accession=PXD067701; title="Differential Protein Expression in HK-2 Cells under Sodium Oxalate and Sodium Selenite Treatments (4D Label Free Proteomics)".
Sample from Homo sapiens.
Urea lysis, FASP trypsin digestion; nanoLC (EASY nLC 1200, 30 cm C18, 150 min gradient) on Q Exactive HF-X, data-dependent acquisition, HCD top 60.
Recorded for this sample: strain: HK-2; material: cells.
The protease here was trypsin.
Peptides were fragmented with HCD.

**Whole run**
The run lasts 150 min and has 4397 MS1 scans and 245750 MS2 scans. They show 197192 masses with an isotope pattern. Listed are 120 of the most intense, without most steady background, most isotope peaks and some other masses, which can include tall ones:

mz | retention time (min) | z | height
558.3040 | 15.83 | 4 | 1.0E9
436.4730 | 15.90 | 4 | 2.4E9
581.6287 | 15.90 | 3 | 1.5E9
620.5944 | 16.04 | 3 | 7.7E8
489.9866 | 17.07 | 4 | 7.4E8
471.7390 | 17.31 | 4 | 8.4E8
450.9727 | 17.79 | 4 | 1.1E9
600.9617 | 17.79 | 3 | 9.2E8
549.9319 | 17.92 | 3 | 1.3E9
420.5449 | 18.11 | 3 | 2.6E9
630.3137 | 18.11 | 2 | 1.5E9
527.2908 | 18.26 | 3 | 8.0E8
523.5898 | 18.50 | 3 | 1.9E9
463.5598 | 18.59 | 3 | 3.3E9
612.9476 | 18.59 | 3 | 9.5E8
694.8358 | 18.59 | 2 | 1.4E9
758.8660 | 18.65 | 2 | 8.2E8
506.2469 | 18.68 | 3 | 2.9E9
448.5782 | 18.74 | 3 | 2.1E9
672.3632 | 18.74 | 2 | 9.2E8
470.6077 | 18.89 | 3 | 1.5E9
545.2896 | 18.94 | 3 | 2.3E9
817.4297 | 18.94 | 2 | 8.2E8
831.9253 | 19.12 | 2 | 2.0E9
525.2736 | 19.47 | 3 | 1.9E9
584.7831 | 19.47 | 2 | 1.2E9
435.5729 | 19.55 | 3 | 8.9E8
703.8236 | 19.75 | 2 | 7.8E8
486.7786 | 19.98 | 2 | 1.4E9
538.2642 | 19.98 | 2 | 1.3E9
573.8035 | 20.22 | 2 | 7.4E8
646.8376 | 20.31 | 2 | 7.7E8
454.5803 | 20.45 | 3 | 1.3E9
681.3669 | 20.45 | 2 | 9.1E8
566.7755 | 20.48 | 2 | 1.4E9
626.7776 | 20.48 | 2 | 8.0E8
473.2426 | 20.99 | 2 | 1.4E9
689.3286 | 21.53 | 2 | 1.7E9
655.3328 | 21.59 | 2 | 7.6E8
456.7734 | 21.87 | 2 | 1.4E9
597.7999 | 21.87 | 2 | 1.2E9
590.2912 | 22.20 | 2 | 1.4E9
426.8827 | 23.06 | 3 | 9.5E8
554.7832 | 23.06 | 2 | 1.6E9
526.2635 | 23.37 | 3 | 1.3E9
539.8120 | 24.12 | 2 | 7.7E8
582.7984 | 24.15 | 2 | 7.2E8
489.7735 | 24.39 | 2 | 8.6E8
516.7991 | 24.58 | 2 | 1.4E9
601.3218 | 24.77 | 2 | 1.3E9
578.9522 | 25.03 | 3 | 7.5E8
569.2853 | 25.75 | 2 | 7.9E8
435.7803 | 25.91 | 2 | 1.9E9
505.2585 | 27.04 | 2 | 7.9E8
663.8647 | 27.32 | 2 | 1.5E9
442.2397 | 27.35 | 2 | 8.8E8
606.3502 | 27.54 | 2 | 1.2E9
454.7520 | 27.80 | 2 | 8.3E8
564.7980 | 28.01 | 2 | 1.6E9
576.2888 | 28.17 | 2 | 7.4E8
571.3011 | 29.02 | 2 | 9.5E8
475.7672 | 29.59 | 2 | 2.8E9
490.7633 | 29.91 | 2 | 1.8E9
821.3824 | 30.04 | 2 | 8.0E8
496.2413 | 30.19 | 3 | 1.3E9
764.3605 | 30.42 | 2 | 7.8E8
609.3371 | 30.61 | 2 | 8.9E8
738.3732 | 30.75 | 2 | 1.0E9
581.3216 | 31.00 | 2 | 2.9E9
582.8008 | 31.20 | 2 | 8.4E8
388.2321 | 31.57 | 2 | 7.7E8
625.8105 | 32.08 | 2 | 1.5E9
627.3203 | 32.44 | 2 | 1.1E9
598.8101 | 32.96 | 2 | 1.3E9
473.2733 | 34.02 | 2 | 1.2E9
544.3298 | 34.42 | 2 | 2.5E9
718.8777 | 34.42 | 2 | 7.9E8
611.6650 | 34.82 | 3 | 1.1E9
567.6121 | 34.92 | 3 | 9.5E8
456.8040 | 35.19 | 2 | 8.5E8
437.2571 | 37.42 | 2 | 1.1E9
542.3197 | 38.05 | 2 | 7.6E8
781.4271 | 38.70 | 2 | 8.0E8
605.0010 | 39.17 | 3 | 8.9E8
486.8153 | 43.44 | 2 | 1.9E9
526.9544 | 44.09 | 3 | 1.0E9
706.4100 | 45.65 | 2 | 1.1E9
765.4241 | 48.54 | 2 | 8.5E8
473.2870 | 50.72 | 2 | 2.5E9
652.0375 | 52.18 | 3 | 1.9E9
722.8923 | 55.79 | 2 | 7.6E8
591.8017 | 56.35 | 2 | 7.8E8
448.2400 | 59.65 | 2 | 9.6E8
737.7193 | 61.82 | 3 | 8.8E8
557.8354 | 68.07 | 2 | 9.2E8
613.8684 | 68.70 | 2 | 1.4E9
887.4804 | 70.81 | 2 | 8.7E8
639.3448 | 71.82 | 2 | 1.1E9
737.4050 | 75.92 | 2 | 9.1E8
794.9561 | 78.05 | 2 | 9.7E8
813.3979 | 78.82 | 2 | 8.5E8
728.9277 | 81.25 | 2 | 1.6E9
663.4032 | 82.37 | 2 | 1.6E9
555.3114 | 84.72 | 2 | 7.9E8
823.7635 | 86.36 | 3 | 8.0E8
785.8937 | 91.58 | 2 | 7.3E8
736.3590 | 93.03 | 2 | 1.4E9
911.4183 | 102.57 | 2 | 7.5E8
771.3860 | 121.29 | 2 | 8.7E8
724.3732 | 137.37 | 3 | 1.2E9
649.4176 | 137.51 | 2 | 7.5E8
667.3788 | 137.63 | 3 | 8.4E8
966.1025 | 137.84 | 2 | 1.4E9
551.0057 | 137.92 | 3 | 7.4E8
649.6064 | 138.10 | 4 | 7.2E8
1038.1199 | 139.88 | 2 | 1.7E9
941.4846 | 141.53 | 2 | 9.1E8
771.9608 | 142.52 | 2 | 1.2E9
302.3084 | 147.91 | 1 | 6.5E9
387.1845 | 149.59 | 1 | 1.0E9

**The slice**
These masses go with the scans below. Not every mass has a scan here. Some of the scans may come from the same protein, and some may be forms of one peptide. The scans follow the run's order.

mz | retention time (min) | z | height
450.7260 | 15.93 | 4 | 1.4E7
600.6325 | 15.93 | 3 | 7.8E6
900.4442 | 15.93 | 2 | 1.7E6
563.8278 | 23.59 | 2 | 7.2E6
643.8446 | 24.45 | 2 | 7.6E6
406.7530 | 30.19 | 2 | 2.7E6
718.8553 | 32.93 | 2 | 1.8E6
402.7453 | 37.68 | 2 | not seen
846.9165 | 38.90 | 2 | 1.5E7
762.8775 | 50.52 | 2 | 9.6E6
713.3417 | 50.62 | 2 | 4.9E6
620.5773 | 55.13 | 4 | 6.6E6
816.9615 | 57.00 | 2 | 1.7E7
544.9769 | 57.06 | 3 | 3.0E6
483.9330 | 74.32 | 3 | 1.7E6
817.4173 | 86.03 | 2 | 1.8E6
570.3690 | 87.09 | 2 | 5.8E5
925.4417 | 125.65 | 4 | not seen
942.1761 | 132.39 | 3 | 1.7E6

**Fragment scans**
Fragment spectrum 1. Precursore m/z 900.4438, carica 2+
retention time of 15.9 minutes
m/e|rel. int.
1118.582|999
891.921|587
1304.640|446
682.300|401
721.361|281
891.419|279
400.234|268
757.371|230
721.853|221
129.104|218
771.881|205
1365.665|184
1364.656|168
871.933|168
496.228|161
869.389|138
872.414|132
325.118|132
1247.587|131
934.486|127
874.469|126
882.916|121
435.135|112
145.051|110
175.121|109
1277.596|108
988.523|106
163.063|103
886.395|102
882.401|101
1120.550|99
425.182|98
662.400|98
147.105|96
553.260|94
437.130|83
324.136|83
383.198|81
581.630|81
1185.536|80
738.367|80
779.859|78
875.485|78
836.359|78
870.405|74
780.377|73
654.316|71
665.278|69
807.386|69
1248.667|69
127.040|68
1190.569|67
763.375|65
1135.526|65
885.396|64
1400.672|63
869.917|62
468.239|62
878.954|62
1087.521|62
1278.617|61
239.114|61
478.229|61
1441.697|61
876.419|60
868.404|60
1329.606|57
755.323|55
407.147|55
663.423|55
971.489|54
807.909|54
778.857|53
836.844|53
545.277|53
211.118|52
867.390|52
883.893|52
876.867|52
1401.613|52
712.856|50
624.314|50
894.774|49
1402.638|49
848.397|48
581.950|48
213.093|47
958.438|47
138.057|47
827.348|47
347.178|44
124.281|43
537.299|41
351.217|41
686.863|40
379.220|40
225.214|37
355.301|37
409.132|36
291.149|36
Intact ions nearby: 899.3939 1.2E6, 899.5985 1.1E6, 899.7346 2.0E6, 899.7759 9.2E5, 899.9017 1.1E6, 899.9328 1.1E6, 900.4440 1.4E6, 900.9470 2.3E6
Plausible peptides:
1. WATHGEPSPVNSHPQR (99%)
Fragment assignments:
175.121  y1
239.114  internal-TH
324.136  internal-HGE
383.198  y3-NH3
400.234  y3
425.182  internal-THGE
468.239  a4
478.229  b4-H2O
496.228  b4
537.299  y4
553.260  b5
624.314  y5
682.300  b6
712.856  y13-NH3^2
721.361  y13^2
738.367  y6
763.375  y14-NH3^2
771.881  y14^2
807.386  y15^2
891.419  precursor-H2O^2
891.921  precursor-NH3^2
934.486  y8
1118.582  y10
1304.640  y12
1400.672  b13
1441.697  y13

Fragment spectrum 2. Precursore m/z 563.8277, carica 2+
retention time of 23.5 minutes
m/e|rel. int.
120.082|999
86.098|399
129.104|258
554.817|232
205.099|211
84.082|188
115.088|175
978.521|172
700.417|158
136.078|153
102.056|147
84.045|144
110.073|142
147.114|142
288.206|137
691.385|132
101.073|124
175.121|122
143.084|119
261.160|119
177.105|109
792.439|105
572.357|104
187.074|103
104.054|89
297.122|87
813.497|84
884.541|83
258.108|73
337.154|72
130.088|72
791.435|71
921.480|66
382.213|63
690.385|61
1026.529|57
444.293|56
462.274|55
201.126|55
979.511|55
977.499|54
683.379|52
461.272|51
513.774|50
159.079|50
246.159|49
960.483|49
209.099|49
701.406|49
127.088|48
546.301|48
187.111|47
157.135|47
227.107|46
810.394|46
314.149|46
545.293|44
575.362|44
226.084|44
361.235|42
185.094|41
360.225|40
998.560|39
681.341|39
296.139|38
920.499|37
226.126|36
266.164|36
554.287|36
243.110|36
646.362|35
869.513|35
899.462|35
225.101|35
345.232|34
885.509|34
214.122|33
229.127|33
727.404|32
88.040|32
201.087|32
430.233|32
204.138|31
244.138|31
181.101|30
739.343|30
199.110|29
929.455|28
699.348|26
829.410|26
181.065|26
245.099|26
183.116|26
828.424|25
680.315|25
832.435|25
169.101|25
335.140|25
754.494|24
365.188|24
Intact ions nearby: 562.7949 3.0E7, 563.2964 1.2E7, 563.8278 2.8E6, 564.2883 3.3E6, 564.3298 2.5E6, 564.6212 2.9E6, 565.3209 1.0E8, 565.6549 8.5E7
Plausible peptides:
1. QNALQQVVAR (99%)
Fragment assignments:
84.045  imm. Q-NH3
86.098  imm. L/I
101.073  a1
175.121  y1
225.101  b2-H2O
226.084  b2-NH3
243.110  b2
246.159  y2
296.139  b3-H2O
297.122  b3-NH3
314.149  b3
345.232  y3
444.293  y4
554.817  precursor-H2O^2
572.357  y5
700.417  y6
813.497  y7
884.541  y8

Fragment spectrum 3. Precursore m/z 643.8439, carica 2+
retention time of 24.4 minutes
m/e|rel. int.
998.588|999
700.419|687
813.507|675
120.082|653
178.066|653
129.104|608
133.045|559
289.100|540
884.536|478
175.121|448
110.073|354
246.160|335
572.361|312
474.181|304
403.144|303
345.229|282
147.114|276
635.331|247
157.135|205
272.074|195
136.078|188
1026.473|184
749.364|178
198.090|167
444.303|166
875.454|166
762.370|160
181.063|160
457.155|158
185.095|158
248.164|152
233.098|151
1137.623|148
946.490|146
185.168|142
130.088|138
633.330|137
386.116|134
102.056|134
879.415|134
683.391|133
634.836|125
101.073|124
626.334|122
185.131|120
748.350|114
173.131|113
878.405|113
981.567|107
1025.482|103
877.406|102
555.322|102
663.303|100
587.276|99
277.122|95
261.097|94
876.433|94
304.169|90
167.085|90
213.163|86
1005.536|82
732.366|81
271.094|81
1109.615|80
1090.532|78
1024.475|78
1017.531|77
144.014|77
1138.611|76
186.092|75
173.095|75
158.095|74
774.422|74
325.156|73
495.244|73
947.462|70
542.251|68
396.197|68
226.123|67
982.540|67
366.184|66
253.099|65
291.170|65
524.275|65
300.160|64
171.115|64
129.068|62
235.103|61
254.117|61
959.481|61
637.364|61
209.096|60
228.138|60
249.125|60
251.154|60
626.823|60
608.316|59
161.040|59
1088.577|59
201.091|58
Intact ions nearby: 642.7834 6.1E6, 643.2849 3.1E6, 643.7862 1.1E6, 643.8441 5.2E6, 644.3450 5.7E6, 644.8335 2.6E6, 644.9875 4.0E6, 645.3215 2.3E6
Relative to scan 2, this peptide measures about 160.03 Da heavier. Shared peaks include that scan's y1, y2, y3, y4, y5, y6, y7 and y8. Shifted by that mass: that scan's b2 to 403.144 (b3 here), b3 to 474.181 (b4 here).
Plausible peptides:
1. C(cam)QNALQQVVAR (99%)
Fragment assignments:
101.073  imm. Q
133.045  a1
157.135  internal-AL-CO
158.095  y1-NH3
171.115  internal-VA
175.121  y1
185.131  internal-AL
228.138  internal-QV
246.160  y2
272.074  b2-NH3
289.100  b2
345.229  y3
386.116  b3-NH3
403.144  b3
444.303  y4
457.155  b4-NH3
474.181  b4
572.361  y5
634.836  precursor-H2O^2
635.331  precursor-NH3^2
683.391  y6-NH3
700.419  y6
813.507  y7
884.536  y8
981.567  y9-NH3
998.588  y9
1109.615  y10-NH3

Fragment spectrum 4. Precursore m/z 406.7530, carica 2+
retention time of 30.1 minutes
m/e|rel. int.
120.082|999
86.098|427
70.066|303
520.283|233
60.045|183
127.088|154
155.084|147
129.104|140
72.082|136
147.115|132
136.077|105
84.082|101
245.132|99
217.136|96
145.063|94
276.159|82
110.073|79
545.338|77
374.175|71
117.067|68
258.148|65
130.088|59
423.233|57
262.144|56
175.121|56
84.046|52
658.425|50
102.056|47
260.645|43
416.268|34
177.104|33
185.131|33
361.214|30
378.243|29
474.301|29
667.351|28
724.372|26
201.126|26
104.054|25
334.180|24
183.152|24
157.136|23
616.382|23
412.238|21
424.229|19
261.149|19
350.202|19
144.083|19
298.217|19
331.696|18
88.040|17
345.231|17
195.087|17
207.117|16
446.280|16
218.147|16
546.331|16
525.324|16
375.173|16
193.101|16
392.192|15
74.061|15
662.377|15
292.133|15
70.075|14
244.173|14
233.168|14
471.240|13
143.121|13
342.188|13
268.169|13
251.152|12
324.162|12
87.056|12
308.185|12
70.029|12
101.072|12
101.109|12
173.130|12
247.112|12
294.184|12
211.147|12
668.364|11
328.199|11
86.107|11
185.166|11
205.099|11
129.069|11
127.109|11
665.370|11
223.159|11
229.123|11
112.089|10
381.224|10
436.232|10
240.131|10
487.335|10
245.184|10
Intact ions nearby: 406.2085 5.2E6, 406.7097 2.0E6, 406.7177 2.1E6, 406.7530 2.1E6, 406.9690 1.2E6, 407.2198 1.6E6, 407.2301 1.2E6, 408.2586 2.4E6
Plausible peptides:
1. GPLALVDK (95%)
Fragment assignments:
70.066  imm. P
72.082  imm. V
84.082  imm. K-NH3
86.098  imm. L/I
88.040  imm. D
101.109  imm. K
127.088  a2
129.104  y1-H2O
130.088  y1-NH3
147.115  y1
155.084  b2
262.144  y2
268.169  b3
298.217  internal-LAL
361.214  y3
378.243  y7^2
474.301  y4
545.338  y5
658.425  y6

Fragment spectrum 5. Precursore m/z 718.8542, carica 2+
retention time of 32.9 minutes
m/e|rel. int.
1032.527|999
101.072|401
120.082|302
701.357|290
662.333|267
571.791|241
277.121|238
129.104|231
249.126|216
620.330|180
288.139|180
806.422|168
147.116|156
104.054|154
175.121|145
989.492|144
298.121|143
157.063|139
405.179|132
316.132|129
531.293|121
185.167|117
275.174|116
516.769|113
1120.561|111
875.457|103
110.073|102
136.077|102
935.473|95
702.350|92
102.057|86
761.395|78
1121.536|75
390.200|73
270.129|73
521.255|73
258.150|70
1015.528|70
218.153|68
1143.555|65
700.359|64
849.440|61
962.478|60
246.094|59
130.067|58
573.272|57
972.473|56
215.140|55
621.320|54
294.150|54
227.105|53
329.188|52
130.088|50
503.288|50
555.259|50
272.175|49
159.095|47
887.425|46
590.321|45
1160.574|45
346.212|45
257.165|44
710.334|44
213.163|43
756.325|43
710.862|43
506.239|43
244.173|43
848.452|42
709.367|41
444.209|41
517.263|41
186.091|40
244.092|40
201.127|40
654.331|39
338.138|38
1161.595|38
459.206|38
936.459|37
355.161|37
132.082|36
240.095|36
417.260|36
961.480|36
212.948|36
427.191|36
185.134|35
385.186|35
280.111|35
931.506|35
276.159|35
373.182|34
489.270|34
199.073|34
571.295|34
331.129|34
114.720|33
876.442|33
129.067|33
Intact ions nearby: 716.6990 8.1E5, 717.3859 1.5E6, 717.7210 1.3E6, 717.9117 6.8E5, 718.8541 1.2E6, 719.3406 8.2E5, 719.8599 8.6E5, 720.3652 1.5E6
Plausible peptides:
1. FEQPESVVNTMR (99%)
Fragment assignments:
101.072  imm. Q
102.057  imm. E
104.054  imm. M
120.082  imm. F
175.121  y1
249.126  a2
277.121  b2
405.179  b3
516.769  y9^2
521.255  y4
571.791  y10-H2O^2
620.330  y5
710.334  precursor-NH3^2
806.422  y7
935.473  y8
1032.527  y9
1143.555  y10-NH3
1160.574  y10

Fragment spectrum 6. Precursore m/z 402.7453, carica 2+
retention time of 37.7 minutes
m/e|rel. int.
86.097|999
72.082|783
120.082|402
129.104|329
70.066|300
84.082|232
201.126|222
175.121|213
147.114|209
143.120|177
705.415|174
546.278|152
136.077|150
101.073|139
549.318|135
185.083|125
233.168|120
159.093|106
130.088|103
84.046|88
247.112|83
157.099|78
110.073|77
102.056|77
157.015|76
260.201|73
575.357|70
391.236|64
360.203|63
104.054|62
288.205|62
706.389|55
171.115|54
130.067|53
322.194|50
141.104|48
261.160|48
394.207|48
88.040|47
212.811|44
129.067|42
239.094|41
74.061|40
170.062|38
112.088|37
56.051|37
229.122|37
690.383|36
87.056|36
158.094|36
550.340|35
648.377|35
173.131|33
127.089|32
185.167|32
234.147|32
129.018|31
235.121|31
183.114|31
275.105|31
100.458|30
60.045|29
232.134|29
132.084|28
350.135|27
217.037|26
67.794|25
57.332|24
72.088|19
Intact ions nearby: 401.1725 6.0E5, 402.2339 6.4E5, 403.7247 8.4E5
Plausible peptides:
1. VGVNIFR (65%)
Fragment assignments:
72.082  imm. V
86.097  imm. L/I
87.056  imm. N
112.088  imm. R-NH3
120.082  imm. F
129.104  a2
157.099  b2
158.094  y1-NH3
175.121  y1
233.168  internal-IF-CO
261.160  internal-IF
322.194  y2
549.318  y4
648.377  y5
705.415  y6

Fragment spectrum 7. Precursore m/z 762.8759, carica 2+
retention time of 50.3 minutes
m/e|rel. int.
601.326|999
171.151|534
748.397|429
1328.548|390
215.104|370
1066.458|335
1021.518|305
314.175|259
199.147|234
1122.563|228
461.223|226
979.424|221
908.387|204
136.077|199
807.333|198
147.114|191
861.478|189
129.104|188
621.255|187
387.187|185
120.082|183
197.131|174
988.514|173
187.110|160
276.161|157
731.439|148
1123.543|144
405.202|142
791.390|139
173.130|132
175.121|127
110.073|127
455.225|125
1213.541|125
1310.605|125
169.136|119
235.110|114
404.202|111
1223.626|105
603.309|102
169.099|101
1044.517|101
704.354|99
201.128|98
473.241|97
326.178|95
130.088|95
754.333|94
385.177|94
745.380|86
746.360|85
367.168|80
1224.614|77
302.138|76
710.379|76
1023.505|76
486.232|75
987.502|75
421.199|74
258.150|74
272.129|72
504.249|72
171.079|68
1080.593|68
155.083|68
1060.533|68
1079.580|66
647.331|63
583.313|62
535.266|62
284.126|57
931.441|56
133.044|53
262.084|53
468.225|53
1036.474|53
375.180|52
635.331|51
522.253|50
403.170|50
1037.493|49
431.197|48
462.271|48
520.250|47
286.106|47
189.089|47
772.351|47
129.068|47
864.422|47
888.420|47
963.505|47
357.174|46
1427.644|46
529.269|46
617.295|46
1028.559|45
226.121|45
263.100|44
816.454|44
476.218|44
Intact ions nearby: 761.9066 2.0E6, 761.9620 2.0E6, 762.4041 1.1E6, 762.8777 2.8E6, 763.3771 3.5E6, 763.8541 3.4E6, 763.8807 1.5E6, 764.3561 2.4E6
Plausible peptides:
1. VDSTTC(cam)LFPVEEK (99%)
Fragment assignments:
120.082  imm. F
129.104  y1-H2O
130.088  y1-NH3
133.044  imm. C(cam)
147.114  y1
187.110  a2
215.104  b2
258.150  y2-H2O
276.161  y2
284.126  b3-H2O
302.138  b3
385.177  b4-H2O
387.187  y3-H2O
405.202  y3
473.241  internal-FPVE
583.313  y5-H2O
601.326  y5
603.309  y10-H2O^2
748.397  y6
861.478  y7
1021.518  y8
1122.563  y9

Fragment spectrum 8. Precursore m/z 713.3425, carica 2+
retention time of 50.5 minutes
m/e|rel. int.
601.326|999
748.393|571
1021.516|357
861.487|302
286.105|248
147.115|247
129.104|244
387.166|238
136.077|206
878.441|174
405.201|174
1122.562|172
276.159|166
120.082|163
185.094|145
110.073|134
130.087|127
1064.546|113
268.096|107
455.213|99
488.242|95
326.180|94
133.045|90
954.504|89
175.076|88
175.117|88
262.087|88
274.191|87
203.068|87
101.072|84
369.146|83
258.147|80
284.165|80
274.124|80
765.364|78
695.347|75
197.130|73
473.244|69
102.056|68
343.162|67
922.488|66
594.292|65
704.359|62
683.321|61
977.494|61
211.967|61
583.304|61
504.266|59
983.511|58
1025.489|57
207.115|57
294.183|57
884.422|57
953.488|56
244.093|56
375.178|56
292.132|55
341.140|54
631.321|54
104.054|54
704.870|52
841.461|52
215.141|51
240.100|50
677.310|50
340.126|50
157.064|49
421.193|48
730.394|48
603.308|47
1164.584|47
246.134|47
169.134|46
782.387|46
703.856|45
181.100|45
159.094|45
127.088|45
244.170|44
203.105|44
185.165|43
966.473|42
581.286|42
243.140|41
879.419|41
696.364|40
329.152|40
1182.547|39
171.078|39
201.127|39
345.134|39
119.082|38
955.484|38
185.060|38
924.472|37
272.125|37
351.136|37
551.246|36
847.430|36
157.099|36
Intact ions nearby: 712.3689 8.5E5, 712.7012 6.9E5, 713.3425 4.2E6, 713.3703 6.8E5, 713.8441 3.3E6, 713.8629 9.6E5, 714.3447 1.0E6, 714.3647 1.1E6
Compared with scan 7, the neutral mass is about 99.07 Da lighter. Shared peaks include scan 7's y1, y2, y3, y5, y6, y7, y8 and y9. Moved by the same mass: that scan's b3 to 203.068 (b2 here).
Plausible peptides:
1. DSTTC(cam)LFPVEEK (99%)
Fragment assignments:
102.056  imm. E
120.082  imm. F
129.104  y1-H2O
130.087  y1-NH3
133.045  imm. C(cam)
147.115  y1
169.134  internal-PV-CO
175.076  a2
185.060  b2-H2O
185.094  internal-TT-H2O
197.130  internal-PV
203.068  b2
203.105  internal-TT
258.147  y2-H2O
262.087  internal-TC(cam)
274.124  internal-C(cam)L
276.159  y2
286.105  b3-H2O
405.201  y3
421.193  internal-C(cam)LF
473.244  internal-FPVE
504.266  y4
601.326  y5
603.308  y10-H2O^2
730.394  y6-H2O
748.393  y6
861.487  y7
1021.516  y8
1122.562  y9

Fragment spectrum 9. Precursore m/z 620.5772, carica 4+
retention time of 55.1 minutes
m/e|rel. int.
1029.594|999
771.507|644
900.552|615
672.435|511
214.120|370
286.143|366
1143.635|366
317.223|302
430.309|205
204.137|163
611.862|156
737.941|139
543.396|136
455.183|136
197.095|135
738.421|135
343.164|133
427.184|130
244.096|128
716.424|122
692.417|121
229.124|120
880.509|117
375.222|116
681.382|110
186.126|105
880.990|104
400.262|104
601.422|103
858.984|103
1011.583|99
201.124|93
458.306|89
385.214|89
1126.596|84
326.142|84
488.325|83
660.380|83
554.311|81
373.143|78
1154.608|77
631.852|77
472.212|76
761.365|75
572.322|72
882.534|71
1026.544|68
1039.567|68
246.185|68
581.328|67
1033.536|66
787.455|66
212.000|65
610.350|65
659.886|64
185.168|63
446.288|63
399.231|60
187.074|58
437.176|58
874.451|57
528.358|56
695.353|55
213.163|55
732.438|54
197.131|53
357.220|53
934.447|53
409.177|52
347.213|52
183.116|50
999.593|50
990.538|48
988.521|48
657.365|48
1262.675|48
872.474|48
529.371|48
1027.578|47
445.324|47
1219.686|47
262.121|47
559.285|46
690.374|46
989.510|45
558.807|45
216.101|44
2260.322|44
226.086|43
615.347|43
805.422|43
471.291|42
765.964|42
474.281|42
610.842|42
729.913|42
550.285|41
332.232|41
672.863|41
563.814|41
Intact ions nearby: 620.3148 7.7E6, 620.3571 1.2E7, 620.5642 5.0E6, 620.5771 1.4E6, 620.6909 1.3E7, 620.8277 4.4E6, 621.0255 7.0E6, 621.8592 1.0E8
Plausible peptides: no confident match

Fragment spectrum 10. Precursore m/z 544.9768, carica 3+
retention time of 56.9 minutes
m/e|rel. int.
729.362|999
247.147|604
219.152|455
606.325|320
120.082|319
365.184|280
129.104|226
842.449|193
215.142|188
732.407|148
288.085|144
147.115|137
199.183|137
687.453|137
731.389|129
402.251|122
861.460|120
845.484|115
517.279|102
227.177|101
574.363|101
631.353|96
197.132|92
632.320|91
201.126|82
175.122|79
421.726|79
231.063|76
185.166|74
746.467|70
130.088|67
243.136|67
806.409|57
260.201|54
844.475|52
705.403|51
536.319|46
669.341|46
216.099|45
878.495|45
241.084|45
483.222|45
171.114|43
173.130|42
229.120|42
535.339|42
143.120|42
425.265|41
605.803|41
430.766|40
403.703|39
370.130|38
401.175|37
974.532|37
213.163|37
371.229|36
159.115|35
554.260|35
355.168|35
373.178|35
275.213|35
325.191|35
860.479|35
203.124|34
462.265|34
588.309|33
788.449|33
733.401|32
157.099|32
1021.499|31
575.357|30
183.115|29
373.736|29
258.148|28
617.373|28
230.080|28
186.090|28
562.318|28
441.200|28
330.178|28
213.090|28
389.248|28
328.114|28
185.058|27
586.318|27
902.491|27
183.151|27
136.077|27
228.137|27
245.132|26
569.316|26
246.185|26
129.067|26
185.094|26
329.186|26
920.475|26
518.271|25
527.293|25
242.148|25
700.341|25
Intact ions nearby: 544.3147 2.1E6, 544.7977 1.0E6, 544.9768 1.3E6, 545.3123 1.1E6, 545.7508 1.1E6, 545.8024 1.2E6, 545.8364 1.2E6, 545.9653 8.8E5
Plausible peptides:
1. GALTVGITNTVGSSISR (90%)
Fragment assignments:
129.067  b2
175.122  y1
242.148  b3
325.191  b4-H2O
462.265  y4
588.309  y6-H2O
606.325  y6
705.403  y7
788.449  y16^2
902.491  y9-H2O
920.475  y9

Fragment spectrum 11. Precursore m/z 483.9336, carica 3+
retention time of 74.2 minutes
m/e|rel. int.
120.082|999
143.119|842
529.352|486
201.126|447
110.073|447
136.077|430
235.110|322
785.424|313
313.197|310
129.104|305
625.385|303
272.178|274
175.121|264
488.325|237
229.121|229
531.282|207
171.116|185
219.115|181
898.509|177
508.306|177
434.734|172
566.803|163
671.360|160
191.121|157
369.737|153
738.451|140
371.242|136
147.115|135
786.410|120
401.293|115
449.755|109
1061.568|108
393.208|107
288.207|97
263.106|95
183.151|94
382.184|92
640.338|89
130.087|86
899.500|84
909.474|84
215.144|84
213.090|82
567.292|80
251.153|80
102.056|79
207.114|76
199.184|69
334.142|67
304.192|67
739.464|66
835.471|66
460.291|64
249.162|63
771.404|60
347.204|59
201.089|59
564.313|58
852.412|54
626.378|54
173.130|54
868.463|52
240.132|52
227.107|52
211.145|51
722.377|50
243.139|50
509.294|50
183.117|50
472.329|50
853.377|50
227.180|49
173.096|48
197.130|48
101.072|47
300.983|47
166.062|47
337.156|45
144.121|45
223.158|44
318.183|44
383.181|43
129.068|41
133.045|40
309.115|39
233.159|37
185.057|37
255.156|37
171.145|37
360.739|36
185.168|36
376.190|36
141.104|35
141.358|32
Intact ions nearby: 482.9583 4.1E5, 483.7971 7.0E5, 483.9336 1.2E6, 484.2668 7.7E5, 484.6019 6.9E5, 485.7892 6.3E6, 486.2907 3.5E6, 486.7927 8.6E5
Plausible peptides:
1. GIFAYLNYHVPR (99%)
Fragment assignments:
110.073  imm. H
120.082  imm. F
136.077  imm. Y
143.119  a2
171.116  b2
175.121  y1
272.178  y2
318.183  b3
371.242  y3
393.208  y6^2
449.755  y7^2
508.306  y4
531.282  y8^2
566.803  y9^2
640.338  y10^2
671.360  y5
785.424  y6
898.509  y7
1061.568  y8

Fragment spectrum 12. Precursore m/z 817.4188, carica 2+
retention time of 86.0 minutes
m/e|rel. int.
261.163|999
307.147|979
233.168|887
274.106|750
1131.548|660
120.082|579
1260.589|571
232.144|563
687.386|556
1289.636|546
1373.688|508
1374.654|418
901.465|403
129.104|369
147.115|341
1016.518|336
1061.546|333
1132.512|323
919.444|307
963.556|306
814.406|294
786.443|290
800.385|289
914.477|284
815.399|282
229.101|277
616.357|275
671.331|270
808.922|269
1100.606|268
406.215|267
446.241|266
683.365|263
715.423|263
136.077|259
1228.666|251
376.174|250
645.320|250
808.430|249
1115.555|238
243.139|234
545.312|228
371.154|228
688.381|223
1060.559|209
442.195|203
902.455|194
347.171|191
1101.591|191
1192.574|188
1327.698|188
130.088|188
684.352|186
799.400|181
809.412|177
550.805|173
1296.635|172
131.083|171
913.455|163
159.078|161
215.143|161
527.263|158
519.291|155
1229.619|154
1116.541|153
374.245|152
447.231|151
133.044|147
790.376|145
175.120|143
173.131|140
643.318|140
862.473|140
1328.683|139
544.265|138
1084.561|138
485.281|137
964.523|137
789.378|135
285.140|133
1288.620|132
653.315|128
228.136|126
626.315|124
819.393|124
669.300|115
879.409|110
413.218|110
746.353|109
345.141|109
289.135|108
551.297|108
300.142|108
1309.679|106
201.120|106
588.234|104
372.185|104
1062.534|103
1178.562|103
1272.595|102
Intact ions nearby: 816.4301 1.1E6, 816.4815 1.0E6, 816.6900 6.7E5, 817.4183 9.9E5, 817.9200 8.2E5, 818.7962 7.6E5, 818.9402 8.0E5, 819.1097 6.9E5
Plausible peptides:
1. IFLEDDDVAAVVDGR (99%)
Fragment assignments:
120.082  imm. F
175.120  y1
232.144  y2
233.168  a2
261.163  b2
347.171  y3
374.245  b3
446.241  y4
485.281  b4-H2O
545.312  y5
616.357  y6
687.386  y7
786.443  y8
901.465  y9
1016.518  y10
1131.548  y11
1260.589  y12
1373.688  y13

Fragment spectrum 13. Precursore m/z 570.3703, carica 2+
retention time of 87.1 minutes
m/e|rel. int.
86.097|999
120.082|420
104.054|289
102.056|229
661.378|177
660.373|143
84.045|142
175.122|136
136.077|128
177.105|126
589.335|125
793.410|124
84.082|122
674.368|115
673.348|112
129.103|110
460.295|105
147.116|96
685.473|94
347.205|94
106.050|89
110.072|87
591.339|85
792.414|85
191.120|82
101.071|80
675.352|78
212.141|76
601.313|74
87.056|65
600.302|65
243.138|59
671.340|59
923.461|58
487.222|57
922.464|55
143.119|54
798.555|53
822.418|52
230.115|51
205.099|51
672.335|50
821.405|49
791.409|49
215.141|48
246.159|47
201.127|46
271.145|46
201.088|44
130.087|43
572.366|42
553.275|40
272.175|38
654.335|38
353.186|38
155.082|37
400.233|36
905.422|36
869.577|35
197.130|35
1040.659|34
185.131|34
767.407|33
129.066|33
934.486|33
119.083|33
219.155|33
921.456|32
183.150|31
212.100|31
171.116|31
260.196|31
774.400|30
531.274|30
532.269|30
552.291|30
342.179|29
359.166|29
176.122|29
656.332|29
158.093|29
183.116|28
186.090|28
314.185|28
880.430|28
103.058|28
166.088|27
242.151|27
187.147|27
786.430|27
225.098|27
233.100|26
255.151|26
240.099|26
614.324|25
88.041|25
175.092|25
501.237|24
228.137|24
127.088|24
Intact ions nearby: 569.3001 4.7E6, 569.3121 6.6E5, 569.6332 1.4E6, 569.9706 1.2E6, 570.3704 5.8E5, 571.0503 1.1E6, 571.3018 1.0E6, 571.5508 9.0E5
Plausible peptides:
1. VGNALLNVVLK (65%)
Fragment assignments:
84.082  imm. K-NH3
86.097  imm. L/I
87.056  imm. N
129.103  a2
130.087  y1-NH3
147.116  y1
260.196  y2
271.145  b3
314.185  a4
342.179  b4
572.366  y5
685.473  y6
798.555  y7
869.577  y8
1040.659  y10

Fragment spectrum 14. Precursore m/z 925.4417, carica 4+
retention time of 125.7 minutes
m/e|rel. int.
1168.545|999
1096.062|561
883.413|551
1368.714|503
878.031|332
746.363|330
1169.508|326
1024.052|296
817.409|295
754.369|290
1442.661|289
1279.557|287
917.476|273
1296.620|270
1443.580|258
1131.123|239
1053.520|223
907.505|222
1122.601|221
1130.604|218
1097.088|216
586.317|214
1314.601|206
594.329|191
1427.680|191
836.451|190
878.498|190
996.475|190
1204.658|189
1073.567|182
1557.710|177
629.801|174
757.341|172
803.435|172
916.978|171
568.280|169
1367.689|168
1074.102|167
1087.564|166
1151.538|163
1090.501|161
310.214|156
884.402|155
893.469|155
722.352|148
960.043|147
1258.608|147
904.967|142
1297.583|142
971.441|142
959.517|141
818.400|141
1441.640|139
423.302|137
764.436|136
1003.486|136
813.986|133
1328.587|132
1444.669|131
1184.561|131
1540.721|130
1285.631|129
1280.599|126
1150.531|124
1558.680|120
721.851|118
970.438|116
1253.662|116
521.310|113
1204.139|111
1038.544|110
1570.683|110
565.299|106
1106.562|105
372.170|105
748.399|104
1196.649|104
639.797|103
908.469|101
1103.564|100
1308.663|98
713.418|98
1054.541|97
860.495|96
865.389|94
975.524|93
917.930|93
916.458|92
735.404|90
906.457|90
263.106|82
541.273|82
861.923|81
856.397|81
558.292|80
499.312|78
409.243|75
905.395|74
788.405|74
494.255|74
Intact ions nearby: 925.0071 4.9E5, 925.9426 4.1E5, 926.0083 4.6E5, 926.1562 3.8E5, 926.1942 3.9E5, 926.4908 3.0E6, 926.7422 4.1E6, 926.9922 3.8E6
Plausible peptides:
1. DFVNEAISHWELQSEGGQSAAPSPASWAC(cam)SPNLR (60%)
Fragment assignments:
263.106  b2
629.801  y11^2
721.851  y13^2
722.352  y13^2+i
746.363  y6
817.409  y7
884.402  b15-H2O^2
1003.486  y8
1090.501  y9
1168.545  b22-H2O^2
1258.608  y11
1328.587  b11
1441.640  b27^2
1442.661  y13

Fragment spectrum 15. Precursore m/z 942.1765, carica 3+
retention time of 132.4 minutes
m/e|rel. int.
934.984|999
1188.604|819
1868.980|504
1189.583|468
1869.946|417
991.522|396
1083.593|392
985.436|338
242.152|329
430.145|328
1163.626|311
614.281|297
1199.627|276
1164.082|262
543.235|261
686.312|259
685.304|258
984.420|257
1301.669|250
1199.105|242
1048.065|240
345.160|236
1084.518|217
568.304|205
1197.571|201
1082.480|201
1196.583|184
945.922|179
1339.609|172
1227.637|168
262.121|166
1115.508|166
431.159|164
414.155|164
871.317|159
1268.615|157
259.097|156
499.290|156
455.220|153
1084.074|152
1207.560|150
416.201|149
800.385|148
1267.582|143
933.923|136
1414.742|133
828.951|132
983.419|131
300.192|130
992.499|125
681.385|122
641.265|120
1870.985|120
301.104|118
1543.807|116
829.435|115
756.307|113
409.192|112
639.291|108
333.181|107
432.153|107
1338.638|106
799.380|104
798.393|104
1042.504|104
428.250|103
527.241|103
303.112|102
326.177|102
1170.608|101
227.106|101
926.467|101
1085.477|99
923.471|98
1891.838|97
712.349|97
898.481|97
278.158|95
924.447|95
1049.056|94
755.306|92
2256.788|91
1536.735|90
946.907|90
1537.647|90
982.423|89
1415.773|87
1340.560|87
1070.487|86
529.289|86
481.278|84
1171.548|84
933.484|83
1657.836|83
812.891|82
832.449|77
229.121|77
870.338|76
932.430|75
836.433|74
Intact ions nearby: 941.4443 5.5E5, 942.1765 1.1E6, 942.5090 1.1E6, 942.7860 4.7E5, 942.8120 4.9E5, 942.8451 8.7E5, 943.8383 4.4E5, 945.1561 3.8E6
Plausible peptides:
1. SVIQAC(cam)ALLPDLEILPSGDRTEIGEK (99%)
Fragment assignments:
300.192  b3
303.112  internal-AC(cam)A
333.181  y3
345.160  internal-C(cam)AL
428.250  b4
481.278  b5-H2O
499.290  b5
681.385  internal-PDLEIL
712.349  b7-H2O
828.951  y15^2
832.449  y7
926.467  y17-NH3^2
934.984  y17^2
991.522  y18^2
1048.065  y19^2
1083.593  y20^2
1171.548  y11-NH3
1188.604  y11
1199.105  y22^2
1301.669  y12
1414.742  y13
1543.807  y14
1868.980  y17

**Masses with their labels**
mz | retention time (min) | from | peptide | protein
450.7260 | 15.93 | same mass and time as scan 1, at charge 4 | WATHGEPSPVNSHPQR | GFPT1
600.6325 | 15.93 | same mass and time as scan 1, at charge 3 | WATHGEPSPVNSHPQR | GFPT1
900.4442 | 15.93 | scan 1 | WATHGEPSPVNSHPQR | GFPT1
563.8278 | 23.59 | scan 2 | QNALQQVVAR | GFPT1
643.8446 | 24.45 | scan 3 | C(cam)QNALQQVVAR | GFPT1
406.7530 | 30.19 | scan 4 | GPLALVDK | GFPT1
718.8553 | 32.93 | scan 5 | FEQPESVVNTMR | GFPT1
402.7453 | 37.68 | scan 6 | VGVNIFR (uncertain) | UGGT2, if the peptide is right
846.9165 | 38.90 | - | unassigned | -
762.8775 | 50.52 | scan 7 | VDSTTC(cam)LFPVEEK | GFPT1
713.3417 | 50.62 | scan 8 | DSTTC(cam)LFPVEEK | GFPT1
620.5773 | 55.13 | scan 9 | unassigned | -
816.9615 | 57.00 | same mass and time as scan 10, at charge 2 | GALTVGITNTVGSSISR | GFPT1
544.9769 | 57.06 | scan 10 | GALTVGITNTVGSSISR | GFPT1
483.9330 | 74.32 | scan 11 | GIFAYLNYHVPR | GFPT1
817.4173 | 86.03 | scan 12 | IFLEDDDVAAVVDGR | GFPT1
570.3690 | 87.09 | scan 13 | VGNALLNVVLK (uncertain) | MED23, if the peptide is right
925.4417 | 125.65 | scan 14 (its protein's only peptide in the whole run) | DFVNEAISHWELQSEGGQSAAPSPASWAC(cam)SPNLR (uncertain) | NSUN4, if the peptide is right (rests on one peptide)
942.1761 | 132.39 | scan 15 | SVIQAC(cam)ALLPDLEILPSGDRTEIGEK | ABCC1

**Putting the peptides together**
- Scans 1, 2, 3, 4, 5, 7, 8, 10, 11 and 12: 10 peptides of Glutamine--fructose-6-phosphate aminotransferase [isomerizing] 1 (GFPT1, Q06210). These scans cover residues 3-14, 96-111, 259-271, 292-306, 348-359, 458-474, 596-603 and 620-630 of its 699 residues.